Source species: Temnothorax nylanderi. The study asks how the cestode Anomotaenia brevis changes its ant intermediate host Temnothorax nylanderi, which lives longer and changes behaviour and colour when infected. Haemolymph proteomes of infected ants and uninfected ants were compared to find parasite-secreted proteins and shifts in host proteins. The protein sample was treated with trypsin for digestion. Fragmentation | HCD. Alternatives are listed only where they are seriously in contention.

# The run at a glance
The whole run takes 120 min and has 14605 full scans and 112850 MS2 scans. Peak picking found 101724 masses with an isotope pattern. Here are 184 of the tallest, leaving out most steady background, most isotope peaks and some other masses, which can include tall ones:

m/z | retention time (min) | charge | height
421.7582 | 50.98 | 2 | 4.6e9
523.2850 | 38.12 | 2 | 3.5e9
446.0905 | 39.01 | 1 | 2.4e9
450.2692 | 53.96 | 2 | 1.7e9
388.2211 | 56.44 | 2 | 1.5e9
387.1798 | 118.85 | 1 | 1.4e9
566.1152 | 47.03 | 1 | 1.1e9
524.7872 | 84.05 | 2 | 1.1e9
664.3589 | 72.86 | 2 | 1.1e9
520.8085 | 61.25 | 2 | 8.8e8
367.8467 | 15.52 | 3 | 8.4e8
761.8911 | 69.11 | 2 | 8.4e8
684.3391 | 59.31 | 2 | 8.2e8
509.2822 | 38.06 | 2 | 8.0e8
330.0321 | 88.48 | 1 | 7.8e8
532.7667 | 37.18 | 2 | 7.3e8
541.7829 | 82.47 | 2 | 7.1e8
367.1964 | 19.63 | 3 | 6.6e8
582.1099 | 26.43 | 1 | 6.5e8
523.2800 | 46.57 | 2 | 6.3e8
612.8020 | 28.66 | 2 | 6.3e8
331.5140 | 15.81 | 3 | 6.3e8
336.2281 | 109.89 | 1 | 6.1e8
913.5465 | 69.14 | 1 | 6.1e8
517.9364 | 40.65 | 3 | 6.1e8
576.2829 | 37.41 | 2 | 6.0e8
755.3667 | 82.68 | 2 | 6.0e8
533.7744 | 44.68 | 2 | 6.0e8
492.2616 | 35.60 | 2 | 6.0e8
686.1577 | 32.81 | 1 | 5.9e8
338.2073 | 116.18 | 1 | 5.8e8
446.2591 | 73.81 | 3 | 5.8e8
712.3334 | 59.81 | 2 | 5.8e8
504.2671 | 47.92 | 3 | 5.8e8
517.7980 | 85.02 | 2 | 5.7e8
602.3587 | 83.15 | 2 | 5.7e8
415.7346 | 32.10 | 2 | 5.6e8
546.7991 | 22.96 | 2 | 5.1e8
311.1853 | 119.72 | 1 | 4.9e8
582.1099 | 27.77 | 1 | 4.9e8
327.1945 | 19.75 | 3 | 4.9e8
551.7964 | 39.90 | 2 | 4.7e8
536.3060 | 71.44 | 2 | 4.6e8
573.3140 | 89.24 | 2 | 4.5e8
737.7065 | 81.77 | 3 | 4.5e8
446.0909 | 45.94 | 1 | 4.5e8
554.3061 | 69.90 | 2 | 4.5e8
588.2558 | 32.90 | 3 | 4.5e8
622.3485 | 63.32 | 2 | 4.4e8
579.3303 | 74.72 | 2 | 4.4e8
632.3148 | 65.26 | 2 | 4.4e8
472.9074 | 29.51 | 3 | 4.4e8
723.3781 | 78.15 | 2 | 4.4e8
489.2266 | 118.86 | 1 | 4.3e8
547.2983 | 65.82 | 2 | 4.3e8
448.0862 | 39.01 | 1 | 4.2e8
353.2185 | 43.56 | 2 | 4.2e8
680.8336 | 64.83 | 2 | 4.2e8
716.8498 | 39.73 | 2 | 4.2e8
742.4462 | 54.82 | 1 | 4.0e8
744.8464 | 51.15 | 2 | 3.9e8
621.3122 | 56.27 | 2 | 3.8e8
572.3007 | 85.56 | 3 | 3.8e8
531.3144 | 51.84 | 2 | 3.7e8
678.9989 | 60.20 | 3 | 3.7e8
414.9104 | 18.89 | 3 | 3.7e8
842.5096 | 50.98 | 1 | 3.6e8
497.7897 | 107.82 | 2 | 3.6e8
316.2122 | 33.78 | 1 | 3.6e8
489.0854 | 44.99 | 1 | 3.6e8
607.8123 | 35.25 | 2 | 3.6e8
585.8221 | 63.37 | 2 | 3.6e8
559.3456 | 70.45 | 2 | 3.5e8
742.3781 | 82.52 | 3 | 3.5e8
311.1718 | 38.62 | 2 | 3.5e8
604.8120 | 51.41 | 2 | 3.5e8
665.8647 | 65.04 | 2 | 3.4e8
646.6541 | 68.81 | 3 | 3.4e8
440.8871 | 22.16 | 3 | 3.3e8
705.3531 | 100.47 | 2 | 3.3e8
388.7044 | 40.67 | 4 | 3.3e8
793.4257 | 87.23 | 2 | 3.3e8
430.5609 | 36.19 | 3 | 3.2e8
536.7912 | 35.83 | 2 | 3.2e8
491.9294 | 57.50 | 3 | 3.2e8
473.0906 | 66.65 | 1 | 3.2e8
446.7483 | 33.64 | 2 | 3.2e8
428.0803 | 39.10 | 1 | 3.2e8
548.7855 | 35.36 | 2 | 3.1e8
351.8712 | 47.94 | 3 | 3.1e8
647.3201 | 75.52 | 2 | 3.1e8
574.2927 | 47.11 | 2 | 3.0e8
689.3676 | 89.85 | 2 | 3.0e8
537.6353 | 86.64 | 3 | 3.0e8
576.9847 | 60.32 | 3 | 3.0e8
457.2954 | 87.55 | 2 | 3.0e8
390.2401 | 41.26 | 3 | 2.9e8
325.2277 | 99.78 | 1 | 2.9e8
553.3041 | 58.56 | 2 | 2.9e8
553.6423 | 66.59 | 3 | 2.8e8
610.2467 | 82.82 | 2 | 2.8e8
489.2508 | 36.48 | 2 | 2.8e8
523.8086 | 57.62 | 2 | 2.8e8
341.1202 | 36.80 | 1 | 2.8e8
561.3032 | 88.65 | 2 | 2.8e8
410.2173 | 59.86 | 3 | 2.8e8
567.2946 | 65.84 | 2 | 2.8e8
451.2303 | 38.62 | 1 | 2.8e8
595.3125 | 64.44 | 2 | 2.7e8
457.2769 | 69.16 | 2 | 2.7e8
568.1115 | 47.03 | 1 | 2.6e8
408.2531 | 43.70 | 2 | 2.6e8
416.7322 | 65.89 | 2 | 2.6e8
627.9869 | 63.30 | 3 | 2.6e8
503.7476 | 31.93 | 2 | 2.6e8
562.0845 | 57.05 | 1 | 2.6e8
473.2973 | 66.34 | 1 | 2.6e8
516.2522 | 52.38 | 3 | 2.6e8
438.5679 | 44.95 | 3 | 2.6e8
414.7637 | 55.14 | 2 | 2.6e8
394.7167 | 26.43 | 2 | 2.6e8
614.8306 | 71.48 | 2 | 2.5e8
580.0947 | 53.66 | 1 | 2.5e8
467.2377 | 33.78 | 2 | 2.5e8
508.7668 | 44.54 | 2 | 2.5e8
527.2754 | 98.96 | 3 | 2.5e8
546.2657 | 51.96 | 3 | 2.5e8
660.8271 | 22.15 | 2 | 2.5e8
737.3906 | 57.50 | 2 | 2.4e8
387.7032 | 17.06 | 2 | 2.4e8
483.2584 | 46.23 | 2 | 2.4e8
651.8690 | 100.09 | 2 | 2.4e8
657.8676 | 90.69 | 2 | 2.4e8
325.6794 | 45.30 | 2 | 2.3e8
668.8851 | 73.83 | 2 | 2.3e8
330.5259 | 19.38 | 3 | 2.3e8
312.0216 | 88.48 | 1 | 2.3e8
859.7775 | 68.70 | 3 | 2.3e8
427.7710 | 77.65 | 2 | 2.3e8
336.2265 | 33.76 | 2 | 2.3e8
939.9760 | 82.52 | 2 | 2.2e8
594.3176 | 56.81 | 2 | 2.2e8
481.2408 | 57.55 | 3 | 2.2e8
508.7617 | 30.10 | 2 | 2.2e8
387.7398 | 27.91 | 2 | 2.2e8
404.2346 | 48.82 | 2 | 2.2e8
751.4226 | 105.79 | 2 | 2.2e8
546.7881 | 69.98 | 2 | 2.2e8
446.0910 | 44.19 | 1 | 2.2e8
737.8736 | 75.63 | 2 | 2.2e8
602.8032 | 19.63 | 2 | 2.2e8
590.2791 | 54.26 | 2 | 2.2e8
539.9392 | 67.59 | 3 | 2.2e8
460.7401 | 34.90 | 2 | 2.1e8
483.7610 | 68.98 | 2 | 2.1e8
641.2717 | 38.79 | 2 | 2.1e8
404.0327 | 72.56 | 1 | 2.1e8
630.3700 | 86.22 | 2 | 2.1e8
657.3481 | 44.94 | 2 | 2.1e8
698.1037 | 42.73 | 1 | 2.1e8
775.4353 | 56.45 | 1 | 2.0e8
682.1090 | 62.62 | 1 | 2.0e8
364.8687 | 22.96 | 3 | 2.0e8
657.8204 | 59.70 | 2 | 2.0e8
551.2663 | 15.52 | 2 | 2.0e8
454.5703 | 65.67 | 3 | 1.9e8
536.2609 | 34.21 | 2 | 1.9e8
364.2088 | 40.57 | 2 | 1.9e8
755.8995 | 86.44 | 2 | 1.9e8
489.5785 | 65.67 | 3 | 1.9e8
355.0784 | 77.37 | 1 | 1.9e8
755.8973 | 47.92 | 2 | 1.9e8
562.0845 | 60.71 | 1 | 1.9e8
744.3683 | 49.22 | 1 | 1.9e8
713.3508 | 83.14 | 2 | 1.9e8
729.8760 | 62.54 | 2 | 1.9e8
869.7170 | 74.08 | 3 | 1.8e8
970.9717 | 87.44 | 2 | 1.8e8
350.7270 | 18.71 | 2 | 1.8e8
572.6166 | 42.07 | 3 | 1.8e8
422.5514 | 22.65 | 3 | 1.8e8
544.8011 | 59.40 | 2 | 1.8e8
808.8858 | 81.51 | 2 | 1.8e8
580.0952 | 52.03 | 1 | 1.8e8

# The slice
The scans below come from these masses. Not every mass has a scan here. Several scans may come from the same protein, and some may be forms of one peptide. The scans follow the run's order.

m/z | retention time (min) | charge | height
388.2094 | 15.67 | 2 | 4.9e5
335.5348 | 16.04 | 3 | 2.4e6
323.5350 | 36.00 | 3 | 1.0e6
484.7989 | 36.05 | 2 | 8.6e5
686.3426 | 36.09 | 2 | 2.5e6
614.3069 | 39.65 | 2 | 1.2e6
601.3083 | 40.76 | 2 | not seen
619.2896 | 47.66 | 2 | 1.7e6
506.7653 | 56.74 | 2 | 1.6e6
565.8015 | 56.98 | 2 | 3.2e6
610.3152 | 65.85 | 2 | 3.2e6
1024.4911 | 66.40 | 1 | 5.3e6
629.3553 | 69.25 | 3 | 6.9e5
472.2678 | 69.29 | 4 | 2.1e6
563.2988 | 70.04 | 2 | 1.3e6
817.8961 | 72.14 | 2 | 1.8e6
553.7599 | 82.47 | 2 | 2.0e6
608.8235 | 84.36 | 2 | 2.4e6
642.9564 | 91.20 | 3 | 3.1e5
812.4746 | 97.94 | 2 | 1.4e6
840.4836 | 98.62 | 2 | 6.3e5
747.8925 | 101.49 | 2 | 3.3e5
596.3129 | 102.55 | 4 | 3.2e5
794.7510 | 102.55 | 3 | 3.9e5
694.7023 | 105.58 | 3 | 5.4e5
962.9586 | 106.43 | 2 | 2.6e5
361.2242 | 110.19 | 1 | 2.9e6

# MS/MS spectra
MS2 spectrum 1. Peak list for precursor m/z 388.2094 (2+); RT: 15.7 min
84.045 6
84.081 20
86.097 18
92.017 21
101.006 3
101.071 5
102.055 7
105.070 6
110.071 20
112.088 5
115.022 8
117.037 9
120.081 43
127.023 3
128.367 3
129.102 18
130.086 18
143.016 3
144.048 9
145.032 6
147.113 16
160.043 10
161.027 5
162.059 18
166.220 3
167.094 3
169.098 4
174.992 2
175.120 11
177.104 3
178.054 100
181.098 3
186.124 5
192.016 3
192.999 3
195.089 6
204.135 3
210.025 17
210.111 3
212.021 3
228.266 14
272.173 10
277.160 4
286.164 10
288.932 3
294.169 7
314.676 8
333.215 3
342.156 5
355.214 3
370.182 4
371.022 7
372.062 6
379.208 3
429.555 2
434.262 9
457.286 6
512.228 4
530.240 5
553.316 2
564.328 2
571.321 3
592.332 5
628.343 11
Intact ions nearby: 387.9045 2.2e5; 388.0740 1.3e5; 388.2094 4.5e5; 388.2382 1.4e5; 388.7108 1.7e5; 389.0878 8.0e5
Possible sequences: {"FGHTSVK": "99%"}
Source protein: Protein disulfide-isomerase (LOC112462293, A0A6J1QS26, Temnothorax curvispinosus)
Ion assignments: 120.08: immonium F, 110.07: immonium H, 84.08: immonium K-NH3, 130.09: y1-NH3, 129.10: y1-H2O, 147.11: y1, 628.34: y6, 286.16: y5 2+, 434.26: y4, 314.68: y6 2+, 342.16: b3, 530.24: b5, 277.16: y5-H2O 2+, 512.23: b5-H2O, 333.22: y3, 571.32: y5, 177.10: a2, 379.21: prec-H2O 2+, 553.32: y5-H2O

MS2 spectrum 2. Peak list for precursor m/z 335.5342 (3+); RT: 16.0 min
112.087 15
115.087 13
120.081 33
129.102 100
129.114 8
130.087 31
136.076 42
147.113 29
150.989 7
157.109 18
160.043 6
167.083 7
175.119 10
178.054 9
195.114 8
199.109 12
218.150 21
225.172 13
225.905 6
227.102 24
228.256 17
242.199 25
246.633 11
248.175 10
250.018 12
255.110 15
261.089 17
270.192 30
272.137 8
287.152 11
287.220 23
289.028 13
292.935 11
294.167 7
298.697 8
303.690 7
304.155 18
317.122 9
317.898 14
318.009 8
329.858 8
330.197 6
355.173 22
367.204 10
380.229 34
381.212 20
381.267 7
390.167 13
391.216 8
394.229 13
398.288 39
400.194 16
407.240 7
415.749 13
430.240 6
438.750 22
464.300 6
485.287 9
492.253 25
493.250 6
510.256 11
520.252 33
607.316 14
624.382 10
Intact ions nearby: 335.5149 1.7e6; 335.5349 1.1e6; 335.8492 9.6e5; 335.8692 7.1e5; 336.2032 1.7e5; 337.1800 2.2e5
Possible sequences: {"RLKPEYAK": "99%"}
Source protein: Protein disulfide-isomerase (LOC112462293, A0A6J1QS26, Temnothorax curvispinosus)
Ion assignments: 129.10: y1-H2O, 136.08: immonium Y, 398.29: b3, 130.09: y1-NH3, 270.19: b2, 147.11: y1, 242.20: a2, 492.25: y4-H2O, 218.15: y2, 381.21: y3, 304.16: y5 2+, 112.09: immonium R-NH3, 607.32: y5, 394.23: b6 2+, 415.75: y7-H2O 2+, 390.17: internal PEY, 510.26: y4, 624.38: b5, 248.18: b4 2+, 129.11: a1, 329.86: prec-NH3 3+, 303.69: b5-H2O 2+, 381.27: b3-NH3

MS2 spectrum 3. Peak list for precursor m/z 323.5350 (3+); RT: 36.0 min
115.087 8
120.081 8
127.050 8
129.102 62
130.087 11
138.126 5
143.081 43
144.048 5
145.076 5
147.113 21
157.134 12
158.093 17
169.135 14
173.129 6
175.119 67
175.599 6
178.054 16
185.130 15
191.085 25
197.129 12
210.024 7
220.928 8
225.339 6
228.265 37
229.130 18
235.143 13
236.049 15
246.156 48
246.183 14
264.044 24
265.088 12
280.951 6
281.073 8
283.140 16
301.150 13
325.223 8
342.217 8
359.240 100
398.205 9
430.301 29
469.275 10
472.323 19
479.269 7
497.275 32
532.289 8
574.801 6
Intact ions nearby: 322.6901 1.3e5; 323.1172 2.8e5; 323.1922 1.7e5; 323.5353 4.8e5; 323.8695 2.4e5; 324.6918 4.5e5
Possible sequences: {"GDKPVILAR": "99%"}
Source protein: Protein disulfide-isomerase (LOC112462293, A0A6J1QS26, Temnothorax curvispinosus)
Ion assignments: 359.24: y3, 175.12: y1, 246.16: y2, 497.28: b5, 472.32: y4, 229.13: y2-NH3, 158.09: y1-NH3, 283.14: b3-H2O, 185.13: internal LA, 169.14: internal PV-CO, 301.15: b3, 197.13: internal PV, 157.13: internal LA-CO, 469.28: a5, 398.21: b4, 325.22: internal KPV, 342.22: y3-NH3

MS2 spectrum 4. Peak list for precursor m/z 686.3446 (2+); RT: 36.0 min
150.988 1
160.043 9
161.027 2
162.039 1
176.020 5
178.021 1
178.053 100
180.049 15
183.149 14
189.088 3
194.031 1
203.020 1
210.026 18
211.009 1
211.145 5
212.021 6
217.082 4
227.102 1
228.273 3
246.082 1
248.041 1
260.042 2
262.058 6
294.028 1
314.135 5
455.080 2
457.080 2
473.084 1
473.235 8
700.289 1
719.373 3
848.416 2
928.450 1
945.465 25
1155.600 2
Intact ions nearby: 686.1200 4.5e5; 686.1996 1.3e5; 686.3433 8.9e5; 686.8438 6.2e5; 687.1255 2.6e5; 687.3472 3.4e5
Possible sequences: {"SEPIPESNTGNVK": "90%"}
Source protein: Protein disulfide-isomerase (LOC112462293, A0A6J1QS26, Temnothorax curvispinosus)
Ion assignments: 945.47: y9, 473.24: y9 2+, 314.14: b3, 217.08: b2, 719.37: y7, 189.09: a2, 848.42: y8, 1155.60: y11, 928.45: y9-NH3

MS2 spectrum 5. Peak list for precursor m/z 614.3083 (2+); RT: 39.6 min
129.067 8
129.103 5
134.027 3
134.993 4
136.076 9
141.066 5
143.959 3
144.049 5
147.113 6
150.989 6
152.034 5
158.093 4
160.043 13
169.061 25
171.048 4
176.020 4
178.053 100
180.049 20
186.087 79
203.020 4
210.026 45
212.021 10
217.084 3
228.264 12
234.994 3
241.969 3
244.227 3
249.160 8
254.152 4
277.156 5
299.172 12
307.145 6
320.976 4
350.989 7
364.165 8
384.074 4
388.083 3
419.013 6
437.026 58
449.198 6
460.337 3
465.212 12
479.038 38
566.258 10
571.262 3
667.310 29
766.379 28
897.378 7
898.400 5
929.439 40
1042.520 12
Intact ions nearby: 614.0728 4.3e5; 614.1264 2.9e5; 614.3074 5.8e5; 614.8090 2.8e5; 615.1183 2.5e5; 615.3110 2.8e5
Possible sequences: {"GQIYVTTTGC[+57.0215]K": "99%"}
Source protein: Adenosylhomocysteinase (LOC112460749, A0A6J1QG88, Temnothorax curvispinosus)
Ion assignments: 186.09: b2, 929.44: y8, 667.31: y6, 766.38: y7, 169.06: b2-NH3, 1042.52: y9, 299.17: b3, 465.21: y4, 566.26: y5, 136.08: immonium Y, 364.17: y3, 147.11: y1, 307.15: y2, 129.10: y1-H2O, 158.09: a2

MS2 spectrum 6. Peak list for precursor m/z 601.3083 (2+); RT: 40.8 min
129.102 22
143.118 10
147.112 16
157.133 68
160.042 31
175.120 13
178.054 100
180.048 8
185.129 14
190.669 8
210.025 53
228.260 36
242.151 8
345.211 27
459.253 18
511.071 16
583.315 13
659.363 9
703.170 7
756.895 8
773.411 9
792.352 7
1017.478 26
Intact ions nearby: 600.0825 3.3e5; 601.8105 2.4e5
Possible sequences: {"AIDENSINPTK": "98%"}
Source protein: hexokinase (DBV15_00789, A0A4S2KKH8, Temnothorax longispinosus)
Ion assignments: 157.13: a2, 345.21: y3, 1017.48: y9, 129.10: y1-H2O, 459.25: y4, 147.11: y1, 185.13: b2, 773.41: y7, 659.36: y6

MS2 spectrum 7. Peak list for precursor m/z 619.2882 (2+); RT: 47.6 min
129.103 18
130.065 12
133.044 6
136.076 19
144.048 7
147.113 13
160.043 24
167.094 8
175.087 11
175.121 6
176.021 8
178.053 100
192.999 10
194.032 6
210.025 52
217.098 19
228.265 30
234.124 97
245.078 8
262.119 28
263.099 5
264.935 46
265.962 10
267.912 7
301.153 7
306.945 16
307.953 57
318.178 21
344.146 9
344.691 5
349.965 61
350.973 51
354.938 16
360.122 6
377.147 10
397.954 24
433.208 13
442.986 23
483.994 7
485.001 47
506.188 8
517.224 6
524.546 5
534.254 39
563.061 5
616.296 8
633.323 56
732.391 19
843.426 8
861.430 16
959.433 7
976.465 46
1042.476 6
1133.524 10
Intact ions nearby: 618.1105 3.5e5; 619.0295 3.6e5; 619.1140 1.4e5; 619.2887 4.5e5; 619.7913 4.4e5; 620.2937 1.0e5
Possible sequences: {"NFDEVVTDNGK": "99%"}
Source protein: Protein disulfide-isomerase (LOC112462293, A0A6J1QS26, Temnothorax curvispinosus)
Ion assignments: 234.12: a2, 633.32: y6, 976.47: y9, 534.25: y5, 262.12: b2, 318.18: y3, 732.39: y7, 129.10: y1-H2O, 861.43: y8, 433.21: y4, 147.11: y1, 377.15: b3, 344.15: internal DEV, 616.30: y6-NH3, 843.43: y8-H2O, 506.19: b4, 959.43: y9-NH3, 301.15: y3-NH3, 517.22: y5-NH3, 360.12: b3-NH3

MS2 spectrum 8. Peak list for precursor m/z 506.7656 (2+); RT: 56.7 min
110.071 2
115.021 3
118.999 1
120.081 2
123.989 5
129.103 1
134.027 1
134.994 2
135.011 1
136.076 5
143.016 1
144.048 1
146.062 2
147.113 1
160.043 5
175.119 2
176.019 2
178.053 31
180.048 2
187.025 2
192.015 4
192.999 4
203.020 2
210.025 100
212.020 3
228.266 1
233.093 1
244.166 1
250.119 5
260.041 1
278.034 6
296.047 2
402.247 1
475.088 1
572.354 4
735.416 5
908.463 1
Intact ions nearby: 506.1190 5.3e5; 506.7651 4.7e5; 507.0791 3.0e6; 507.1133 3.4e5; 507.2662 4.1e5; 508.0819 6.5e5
Possible sequences: {"NYYGIAGVR": "90%"}
Source protein: Protein disulfide-isomerase (LOC112462293, A0A6J1QS26, Temnothorax curvispinosus)
Ion assignments: 250.12: a2, 735.42: y7, 136.08: immonium Y, 572.35: y6, 175.12: y1, 402.25: y4

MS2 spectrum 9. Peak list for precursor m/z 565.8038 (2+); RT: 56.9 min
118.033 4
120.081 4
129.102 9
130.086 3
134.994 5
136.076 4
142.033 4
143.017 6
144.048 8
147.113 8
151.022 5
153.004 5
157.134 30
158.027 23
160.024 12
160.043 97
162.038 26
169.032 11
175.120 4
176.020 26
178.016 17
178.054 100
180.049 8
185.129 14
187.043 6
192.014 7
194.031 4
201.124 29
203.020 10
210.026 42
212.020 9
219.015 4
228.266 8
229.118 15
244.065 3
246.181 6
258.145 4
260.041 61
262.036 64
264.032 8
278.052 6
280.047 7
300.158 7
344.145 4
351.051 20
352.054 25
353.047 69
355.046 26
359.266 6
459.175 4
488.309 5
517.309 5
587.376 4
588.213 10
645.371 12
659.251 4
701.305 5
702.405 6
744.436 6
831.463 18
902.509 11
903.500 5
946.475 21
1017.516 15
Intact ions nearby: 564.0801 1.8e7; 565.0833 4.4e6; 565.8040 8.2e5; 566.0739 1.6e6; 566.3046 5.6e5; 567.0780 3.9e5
Possible sequences: {"LADEDVEIVK": "90%"}
Source protein: Protein disulfide-isomerase (LOC112462293, A0A6J1QS26, Temnothorax curvispinosus)
Ion assignments: 157.13: a2, 946.48: y8, 1017.52: y9, 185.13: b2, 129.10: y1-H2O, 147.11: y1, 300.16: b3, 359.27: y3, 702.41: y6, 246.18: y2, 488.31: y4, 587.38: y5, 130.09: y1-NH3

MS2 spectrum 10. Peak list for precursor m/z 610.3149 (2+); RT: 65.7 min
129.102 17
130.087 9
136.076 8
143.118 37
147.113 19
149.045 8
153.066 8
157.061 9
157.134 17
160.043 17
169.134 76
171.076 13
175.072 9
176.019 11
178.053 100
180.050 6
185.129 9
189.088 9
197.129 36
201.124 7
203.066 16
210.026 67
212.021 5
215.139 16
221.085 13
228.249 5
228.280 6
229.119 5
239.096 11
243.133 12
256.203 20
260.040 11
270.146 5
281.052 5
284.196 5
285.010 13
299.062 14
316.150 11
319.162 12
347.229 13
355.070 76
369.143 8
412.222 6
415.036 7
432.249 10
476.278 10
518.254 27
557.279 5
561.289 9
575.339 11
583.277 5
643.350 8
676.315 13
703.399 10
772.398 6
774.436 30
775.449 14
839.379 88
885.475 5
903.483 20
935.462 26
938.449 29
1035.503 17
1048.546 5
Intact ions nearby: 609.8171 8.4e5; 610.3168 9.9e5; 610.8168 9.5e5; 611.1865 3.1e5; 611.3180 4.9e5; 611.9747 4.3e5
Possible sequences: {"LAPVYDELGDK": "99%"}
Source protein: Protein disulfide-isomerase (LOC112462293, A0A6J1QS26, Temnothorax curvispinosus)
Ion assignments: 839.38: y7, 938.45: y8, 518.25: y9 2+, 147.11: y1, 1035.50: y9, 157.13: a2, 129.10: y1-H2O, 676.32: y6, 319.16: y3, 432.25: y4, 561.29: y5, 185.13: b2, 130.09: y1-NH3, 136.08: immonium Y

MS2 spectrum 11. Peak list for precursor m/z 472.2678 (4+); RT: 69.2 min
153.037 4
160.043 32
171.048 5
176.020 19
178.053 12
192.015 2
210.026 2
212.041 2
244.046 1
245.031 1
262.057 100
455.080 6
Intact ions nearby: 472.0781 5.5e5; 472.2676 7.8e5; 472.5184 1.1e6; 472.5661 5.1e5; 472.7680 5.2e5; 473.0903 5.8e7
Possible sequences: {"KLDEEVAALHLNHLGVK": "60%", "anything else": "40%"}
Source protein: Adenosylhomocysteinase (LOC112460749, A0A6J1QG88, Temnothorax curvispinosus), if the peptide is right
Ion assignments: no ion series assigned

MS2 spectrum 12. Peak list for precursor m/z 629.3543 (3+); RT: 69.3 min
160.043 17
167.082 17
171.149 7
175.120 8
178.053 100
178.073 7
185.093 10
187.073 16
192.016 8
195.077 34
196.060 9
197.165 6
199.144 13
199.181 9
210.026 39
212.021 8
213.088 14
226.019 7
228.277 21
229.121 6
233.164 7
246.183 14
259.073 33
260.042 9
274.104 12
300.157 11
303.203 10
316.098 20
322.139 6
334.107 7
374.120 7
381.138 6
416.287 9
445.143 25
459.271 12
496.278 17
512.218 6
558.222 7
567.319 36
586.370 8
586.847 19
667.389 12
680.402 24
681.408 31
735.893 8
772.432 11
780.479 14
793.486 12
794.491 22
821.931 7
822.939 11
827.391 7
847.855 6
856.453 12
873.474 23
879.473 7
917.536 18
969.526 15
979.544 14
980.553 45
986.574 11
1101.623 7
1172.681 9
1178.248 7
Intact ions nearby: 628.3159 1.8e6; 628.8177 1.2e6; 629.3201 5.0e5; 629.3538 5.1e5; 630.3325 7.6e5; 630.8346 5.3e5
Possible sequences: {"KLDEEVAALHLNHLGVK": "99%"}
Source protein: Adenosylhomocysteinase (LOC112460749, A0A6J1QG88, Temnothorax curvispinosus)
Ion assignments: 586.85: y11 2+, 917.54: y8, 969.53: b9, 246.18: y2, 780.48: y7, 459.27: y8 2+, 856.45: b8, 667.39: y6, 822.94: y15 2+, 303.20: y3, 416.29: y4, 1172.68: y11, 735.89: b13 2+, 879.47: y16 2+

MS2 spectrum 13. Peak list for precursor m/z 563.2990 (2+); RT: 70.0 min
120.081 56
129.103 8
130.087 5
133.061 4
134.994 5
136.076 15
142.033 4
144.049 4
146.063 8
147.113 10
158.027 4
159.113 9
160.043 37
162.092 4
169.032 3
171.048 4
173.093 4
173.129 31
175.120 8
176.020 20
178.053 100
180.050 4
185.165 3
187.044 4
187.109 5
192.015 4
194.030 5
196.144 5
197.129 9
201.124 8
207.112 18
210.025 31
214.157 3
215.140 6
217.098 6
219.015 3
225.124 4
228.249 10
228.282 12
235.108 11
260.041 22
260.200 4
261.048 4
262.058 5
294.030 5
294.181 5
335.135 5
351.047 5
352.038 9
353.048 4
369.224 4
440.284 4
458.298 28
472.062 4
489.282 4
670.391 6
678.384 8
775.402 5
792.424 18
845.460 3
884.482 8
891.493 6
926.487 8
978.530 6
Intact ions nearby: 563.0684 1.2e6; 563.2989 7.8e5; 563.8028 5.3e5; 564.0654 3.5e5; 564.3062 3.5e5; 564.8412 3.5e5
Possible sequences: {"FSVNGYPTLK": "99%"}
Source protein: Protein disulfide-isomerase (LOC112462293, A0A6J1QS26, Temnothorax curvispinosus)
Ion assignments: 120.08: immonium F, 458.30: y4, 792.42: y7, 207.11: a2, 136.08: immonium Y, 235.11: b2, 147.11: y1, 129.10: y1-H2O, 678.38: y6, 978.53: y9, 217.10: b2-H2O, 891.49: y8, 130.09: y1-NH3, 775.40: y7-NH3, 335.14: internal NGY, 440.28: y4-H2O, 260.20: y2

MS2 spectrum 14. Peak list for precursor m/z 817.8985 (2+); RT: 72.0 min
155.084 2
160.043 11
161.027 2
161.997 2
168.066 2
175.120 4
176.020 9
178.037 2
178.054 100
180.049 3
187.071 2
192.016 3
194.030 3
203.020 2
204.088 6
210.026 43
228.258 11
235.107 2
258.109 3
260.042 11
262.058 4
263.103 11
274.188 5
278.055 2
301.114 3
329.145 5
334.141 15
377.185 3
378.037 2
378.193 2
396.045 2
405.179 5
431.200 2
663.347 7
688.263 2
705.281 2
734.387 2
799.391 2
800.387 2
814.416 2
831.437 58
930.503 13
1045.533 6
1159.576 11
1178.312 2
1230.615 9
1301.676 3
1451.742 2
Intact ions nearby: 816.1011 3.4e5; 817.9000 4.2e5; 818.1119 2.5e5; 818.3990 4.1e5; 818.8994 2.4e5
Possible sequences: {"FDAAANDVPAPYEVR": "99%"}
Source protein: Protein disulfide-isomerase (LOC112462293, A0A6J1QS26, Temnothorax curvispinosus)
Ion assignments: 831.44: y7, 334.14: b3, 930.50: y8, 1159.58: y10, 263.10: b2, 1230.62: y11, 663.35: y5, 1045.53: y9, 329.15: internal NDV, 405.18: b4, 274.19: y2, 175.12: y1, 258.11: internal DAA, 301.11: internal AND, 377.19: a4, 734.39: y6, 814.42: y7-NH3, 688.26: b7-NH3, 705.28: b7, 235.11: a2

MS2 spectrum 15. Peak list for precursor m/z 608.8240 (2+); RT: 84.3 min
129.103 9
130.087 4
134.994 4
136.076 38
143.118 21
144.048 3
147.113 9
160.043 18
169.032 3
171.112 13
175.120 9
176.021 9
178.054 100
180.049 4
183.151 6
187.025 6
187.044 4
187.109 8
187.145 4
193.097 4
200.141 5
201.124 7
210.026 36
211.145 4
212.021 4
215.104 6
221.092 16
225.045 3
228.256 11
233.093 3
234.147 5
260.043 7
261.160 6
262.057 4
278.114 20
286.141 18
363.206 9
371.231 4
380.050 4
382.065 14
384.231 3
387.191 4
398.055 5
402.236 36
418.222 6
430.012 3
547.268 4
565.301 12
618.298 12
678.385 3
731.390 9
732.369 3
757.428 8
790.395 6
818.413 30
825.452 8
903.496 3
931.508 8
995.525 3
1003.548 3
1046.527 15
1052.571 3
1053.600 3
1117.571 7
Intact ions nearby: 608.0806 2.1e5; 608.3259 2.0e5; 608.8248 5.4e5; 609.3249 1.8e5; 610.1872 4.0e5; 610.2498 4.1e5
Possible sequences: {"VADLSLAEWGR": "90%"}
Source protein: Adenosylhomocysteinase (LOC112460749, A0A6J1QG88, Temnothorax curvispinosus)
Ion assignments: 818.41: y7, 143.12: a2, 286.14: b3, 1046.53: y9, 171.11: b2, 618.30: y5, 175.12: y1, 731.39: y6, 931.51: y8, 1117.57: y10, 418.22: y3, 547.27: y4, 387.19: internal ADLS

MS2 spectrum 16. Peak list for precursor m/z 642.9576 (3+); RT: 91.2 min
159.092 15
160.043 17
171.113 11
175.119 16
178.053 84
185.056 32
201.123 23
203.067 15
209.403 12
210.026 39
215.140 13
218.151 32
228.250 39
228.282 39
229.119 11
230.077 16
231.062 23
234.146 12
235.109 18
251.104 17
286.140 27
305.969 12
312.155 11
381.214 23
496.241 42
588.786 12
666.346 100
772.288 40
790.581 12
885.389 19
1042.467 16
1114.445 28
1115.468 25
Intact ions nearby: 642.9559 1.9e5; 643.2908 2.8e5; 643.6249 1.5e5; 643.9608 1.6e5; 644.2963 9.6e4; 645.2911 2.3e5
Possible sequences: {"DDFQHELNDFGIDYAK": "99%"}
Source protein: Protein disulfide-isomerase (LOC112462293, A0A6J1QS26, Temnothorax curvispinosus)
Ion assignments: 666.35: y6, 496.24: y4, 772.29: b6, 218.15: y2, 1114.45: b9, 286.14: internal GID, 381.21: y3, 231.06: b2, 201.12: y2-NH3, 235.11: internal YA, 230.08: internal ND, 203.07: a2, 229.12: internal ID, 171.11: internal GI

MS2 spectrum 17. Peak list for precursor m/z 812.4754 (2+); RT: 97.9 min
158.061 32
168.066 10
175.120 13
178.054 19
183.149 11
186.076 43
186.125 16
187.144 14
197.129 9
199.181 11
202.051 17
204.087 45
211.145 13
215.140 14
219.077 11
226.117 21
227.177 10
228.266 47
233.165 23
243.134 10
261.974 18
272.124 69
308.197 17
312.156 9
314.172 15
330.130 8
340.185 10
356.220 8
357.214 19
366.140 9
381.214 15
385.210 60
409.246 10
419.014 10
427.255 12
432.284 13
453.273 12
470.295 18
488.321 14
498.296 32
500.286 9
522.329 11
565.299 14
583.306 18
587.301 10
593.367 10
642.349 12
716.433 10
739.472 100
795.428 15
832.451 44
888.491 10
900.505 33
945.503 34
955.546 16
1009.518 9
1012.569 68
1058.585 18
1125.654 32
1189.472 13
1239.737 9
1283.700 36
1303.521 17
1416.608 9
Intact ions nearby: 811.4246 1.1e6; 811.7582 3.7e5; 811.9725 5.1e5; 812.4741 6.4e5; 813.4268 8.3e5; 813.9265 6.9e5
Possible sequences: {"AAELLIGSEPPITLAK via the M+1 peak": "90%"}
Source protein: Protein disulfide-isomerase (LOC112462293, A0A6J1QS26, Temnothorax curvispinosus)
Ion assignments: 739.47: y7, 272.12: b3, 1012.57: y10, 385.21: b4, 1125.65: y11, 498.30: b5, 357.21: a4, 470.30: a5, 308.20: internal PPI, 955.55: y9, 314.17: internal AEL, 432.28: y4, 427.26: internal AELL, 522.33: internal PPITL, 593.37: b6-H2O, 409.25: internal PPIT, 356.22: internal ELL

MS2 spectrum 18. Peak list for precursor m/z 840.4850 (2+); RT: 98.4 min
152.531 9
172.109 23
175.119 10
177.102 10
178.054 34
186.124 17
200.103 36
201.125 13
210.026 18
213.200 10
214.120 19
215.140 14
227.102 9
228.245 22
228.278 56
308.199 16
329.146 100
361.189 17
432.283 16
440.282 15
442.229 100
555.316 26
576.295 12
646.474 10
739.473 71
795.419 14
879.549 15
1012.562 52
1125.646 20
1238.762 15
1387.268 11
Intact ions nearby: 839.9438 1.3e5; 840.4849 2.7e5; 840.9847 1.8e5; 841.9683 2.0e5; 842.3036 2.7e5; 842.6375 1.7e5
Possible sequences: {"[+57.0215]-AAELLIGSEPPITLAK": "40%", "anything else": "60%"}
Source protein: Protein disulfide-isomerase (LOC112462293, A0A6J1QS26, Temnothorax curvispinosus), if the peptide is right
Ion assignments: 329.15: b3, 442.23: b4, 739.47: y7, 1012.56: y10, 200.10: b2, 555.32: b5, 172.11: a2, 1125.65: y11, 308.20: internal PPI, 432.28: y4, 215.14: internal IT, 201.13: y2-NH3, 227.10: internal EP

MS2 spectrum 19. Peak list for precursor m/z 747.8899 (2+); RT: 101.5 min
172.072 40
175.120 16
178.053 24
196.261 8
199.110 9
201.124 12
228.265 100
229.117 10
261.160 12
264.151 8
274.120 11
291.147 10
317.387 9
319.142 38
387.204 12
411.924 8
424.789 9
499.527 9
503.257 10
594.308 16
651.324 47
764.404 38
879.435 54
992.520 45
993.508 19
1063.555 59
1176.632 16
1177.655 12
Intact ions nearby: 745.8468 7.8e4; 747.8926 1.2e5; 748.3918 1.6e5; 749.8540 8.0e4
Possible sequences: {"GNFLALDLGGTNFR": "99%"}
Source protein: hexokinase (DBV15_00789, A0A4S2KKH8, Temnothorax longispinosus)
Ion assignments: 1063.56: y10, 879.44: y8, 651.32: y6, 992.52: y9, 172.07: b2, 319.14: b3, 764.40: y7, 594.31: y5, 1176.63: y11, 175.12: y1, 261.16: internal FL, 201.12: internal LD-CO, 503.26: b5, 229.12: internal LD, 291.15: a3

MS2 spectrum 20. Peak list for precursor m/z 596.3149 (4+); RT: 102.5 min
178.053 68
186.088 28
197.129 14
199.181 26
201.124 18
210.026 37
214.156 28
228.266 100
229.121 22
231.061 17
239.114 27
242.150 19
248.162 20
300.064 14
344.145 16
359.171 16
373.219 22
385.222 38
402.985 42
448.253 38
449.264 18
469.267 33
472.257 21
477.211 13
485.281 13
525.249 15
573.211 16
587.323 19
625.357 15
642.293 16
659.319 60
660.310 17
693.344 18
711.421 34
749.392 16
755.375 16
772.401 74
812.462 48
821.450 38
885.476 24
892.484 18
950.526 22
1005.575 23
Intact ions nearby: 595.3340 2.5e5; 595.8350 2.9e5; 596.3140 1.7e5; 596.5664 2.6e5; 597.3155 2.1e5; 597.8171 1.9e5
Possible sequences: {"DGKPFNLLLDDGGDLTNLVHTK": "90%"}
Source protein: Adenosylhomocysteinase (LOC112460749, A0A6J1QG88, Temnothorax curvispinosus)
Ion assignments: 772.40: b7, 659.32: b6, 812.46: y7, 385.22: y3, 711.42: y6, 885.48: b8, 472.26: internal PFNL, 248.16: y2, 642.29: b6-NH3, 755.38: b7-NH3, 749.39: y14 2+, 344.15: internal LDD, 359.17: internal PFN

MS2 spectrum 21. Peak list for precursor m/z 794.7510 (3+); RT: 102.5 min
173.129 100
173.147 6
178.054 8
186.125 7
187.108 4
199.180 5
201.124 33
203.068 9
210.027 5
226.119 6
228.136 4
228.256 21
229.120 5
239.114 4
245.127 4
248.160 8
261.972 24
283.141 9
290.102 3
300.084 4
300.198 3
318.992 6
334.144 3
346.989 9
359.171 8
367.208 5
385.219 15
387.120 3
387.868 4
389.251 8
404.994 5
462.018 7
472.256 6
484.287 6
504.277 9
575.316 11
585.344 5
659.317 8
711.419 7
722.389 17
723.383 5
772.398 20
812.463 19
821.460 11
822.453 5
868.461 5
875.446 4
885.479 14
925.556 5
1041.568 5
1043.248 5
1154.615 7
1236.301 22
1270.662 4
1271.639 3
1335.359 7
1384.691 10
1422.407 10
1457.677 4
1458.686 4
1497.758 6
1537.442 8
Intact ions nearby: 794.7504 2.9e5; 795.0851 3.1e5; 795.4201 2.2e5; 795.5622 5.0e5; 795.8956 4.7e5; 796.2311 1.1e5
Same neutral mass as scan 20, in a different charge state and at about the same time. Recurring here: that scan's b6, b7, b8, y2, y3, y6 and y7.
Possible sequences: {"DGKPFNLLLDDGGDLTNLVHTK": "99%"}
Source protein: Adenosylhomocysteinase (LOC112460749, A0A6J1QG88, Temnothorax curvispinosus)
Ion assignments: 772.40: b7, 812.46: y7, 385.22: y3, 885.48: b8, 1384.69: y13, 283.14: b3-H2O, 659.32: b6, 359.17: internal PFN, 248.16: y2, 711.42: y6, 1154.62: y11, 472.26: internal PFNL, 484.29: y4, 1497.76: y14, 367.21: y3-H2O, 925.56: y8, 868.46: b8-NH3, 585.34: internal PFNLL, 1458.69: b14 13C, 1457.68: b14

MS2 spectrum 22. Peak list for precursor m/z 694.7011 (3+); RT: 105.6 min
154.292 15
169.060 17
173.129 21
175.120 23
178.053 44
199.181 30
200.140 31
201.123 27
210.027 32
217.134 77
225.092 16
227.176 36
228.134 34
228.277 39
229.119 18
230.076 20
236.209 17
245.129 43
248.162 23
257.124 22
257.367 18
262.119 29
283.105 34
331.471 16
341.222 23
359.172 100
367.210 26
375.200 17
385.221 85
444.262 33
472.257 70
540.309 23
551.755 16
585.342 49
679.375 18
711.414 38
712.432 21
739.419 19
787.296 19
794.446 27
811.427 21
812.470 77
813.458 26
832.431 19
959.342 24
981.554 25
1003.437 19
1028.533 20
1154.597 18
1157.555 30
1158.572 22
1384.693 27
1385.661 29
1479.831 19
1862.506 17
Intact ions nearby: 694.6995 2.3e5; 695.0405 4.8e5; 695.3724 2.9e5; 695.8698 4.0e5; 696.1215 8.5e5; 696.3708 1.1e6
Compared with scan 20, this peptide measures about 300.15 Da lighter. The peaks in common include that scan's y2, y3, y6 and y7. Moved by the same mass: scan 20's b6 to 359.17 (b3 here), b7 to 472.26 (b4 here).
Possible sequences: {"PFNLLLDDGGDLTNLVHTK": "99%"}
Source protein: Adenosylhomocysteinase (LOC112460749, A0A6J1QG88, Temnothorax curvispinosus)
Ion assignments: 359.17: b3, 385.22: y3, 217.13: a2, 812.47: y7, 472.26: b4, 585.34: b5, 245.13: b2, 711.41: y6, 227.18: internal LL, 228.13: internal NL, 444.26: a4, 200.14: internal NL-CO, 1157.56: b11, 199.18: internal LL-CO, 262.12: internal FN, 794.45: y7-H2O, 1384.69: y13, 201.12: internal LD-CO, 367.21: y3-H2O, 813.46: b7, 341.22: internal NLL, 248.16: y2, 230.08: internal DGG, 229.12: internal LD

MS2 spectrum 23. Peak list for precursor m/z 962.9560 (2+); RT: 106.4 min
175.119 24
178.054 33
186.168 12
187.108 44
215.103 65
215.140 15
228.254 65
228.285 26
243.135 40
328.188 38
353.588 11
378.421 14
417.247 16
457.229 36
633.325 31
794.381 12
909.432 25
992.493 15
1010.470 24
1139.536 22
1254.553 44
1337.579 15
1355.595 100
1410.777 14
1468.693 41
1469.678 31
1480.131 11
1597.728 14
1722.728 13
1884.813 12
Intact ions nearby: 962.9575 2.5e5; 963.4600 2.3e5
Possible sequences: {"DVLELTDETFESELER": "99%"}
Source protein: Protein disulfide-isomerase (LOC112462293, A0A6J1QS26, Temnothorax curvispinosus)
Ion assignments: 1355.60: y11, 215.10: b2, 187.11: a2, 1254.55: y10, 1468.69: y12, 243.14: internal LE, 328.19: b3, 457.23: b4, 633.33: y5, 909.43: y7, 175.12: y1, 1139.54: y9, 417.25: y3, 215.14: internal LT, 1337.58: y11-H2O, 1597.73: y13

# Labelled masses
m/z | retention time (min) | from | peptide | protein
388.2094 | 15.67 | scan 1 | FGHTSVK | Protein disulfide-isomerase (A0A6J1QS26)
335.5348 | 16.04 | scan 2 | RLKPEYAK | Protein disulfide-isomerase (A0A6J1QS26)
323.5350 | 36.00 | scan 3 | GDKPVILAR | Protein disulfide-isomerase (A0A6J1QS26)
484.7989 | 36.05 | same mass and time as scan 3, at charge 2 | GDKPVILAR | Protein disulfide-isomerase (A0A6J1QS26)
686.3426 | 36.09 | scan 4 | SEPIPESNTGNVK | Protein disulfide-isomerase (A0A6J1QS26)
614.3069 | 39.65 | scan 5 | GQIYVTTTGC[+57.0215]K | Adenosylhomocysteinase (A0A6J1QG88)
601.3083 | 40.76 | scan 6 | AIDENSINPTK | hexokinase (A0A4S2KKH8)
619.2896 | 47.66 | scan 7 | NFDEVVTDNGK | Protein disulfide-isomerase (A0A6J1QS26)
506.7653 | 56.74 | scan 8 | NYYGIAGVR | Protein disulfide-isomerase (A0A6J1QS26)
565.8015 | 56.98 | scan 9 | LADEDVEIVK | Protein disulfide-isomerase (A0A6J1QS26)
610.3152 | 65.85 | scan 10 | LAPVYDELGDK | Protein disulfide-isomerase (A0A6J1QS26)
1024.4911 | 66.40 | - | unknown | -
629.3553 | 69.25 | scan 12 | KLDEEVAALHLNHLGVK | Adenosylhomocysteinase (A0A6J1QG88)
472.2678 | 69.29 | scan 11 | KLDEEVAALHLNHLGVK (uncertain) | Adenosylhomocysteinase (A0A6J1QG88), if the peptide is right
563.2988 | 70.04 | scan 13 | FSVNGYPTLK | Protein disulfide-isomerase (A0A6J1QS26)
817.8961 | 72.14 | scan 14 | FDAAANDVPAPYEVR | Protein disulfide-isomerase (A0A6J1QS26)
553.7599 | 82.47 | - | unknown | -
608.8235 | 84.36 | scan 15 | VADLSLAEWGR | Adenosylhomocysteinase (A0A6J1QG88)
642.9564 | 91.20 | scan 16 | DDFQHELNDFGIDYAK | Protein disulfide-isomerase (A0A6J1QS26)
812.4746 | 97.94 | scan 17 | AAELLIGSEPPITLAK via the M+1 peak | Protein disulfide-isomerase (A0A6J1QS26)
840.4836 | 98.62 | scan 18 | [+57.0215]-AAELLIGSEPPITLAK (only a guess) | Protein disulfide-isomerase (A0A6J1QS26), if the peptide is right
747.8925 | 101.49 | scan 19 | GNFLALDLGGTNFR | hexokinase (A0A4S2KKH8)
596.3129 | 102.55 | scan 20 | DGKPFNLLLDDGGDLTNLVHTK | Adenosylhomocysteinase (A0A6J1QG88)
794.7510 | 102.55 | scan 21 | DGKPFNLLLDDGGDLTNLVHTK | Adenosylhomocysteinase (A0A6J1QG88)
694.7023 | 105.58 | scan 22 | PFNLLLDDGGDLTNLVHTK | Adenosylhomocysteinase (A0A6J1QG88)
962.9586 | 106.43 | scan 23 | DVLELTDETFESELER | Protein disulfide-isomerase (A0A6J1QS26)
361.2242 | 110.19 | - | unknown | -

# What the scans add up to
- Scans 1, 2, 3, 4, 7, 8, 9, 10, 13, 14, 16, 17 and 23: 13 peptides of Protein disulfide-isomerase (LOC112462293, A0A6J1QS26, Temnothorax curvispinosus). These scans cover residues 22-37, 55-78, 92-101, 181-187, 234-242, 295-319, 355-367, 373-383 and 400-435 of its 492 residues. Scan 18 may belong here too.
- Scans 5, 12, 15, 20, 21 and 22: 5 peptides of Adenosylhomocysteinase (LOC112460749, A0A6J1QG88, Temnothorax curvispinosus). These scans cover residues 9-19, 122-143, 270-280 and 389-405 of its 432 residues. Scan 11 may belong here too.
- Scans 6 and 19: 2 peptides of hexokinase (DBV15_00789, A0A4S2KKH8, Temnothorax longispinosus). These scans cover residues 108-121 and 312-322 of its 1281 residues.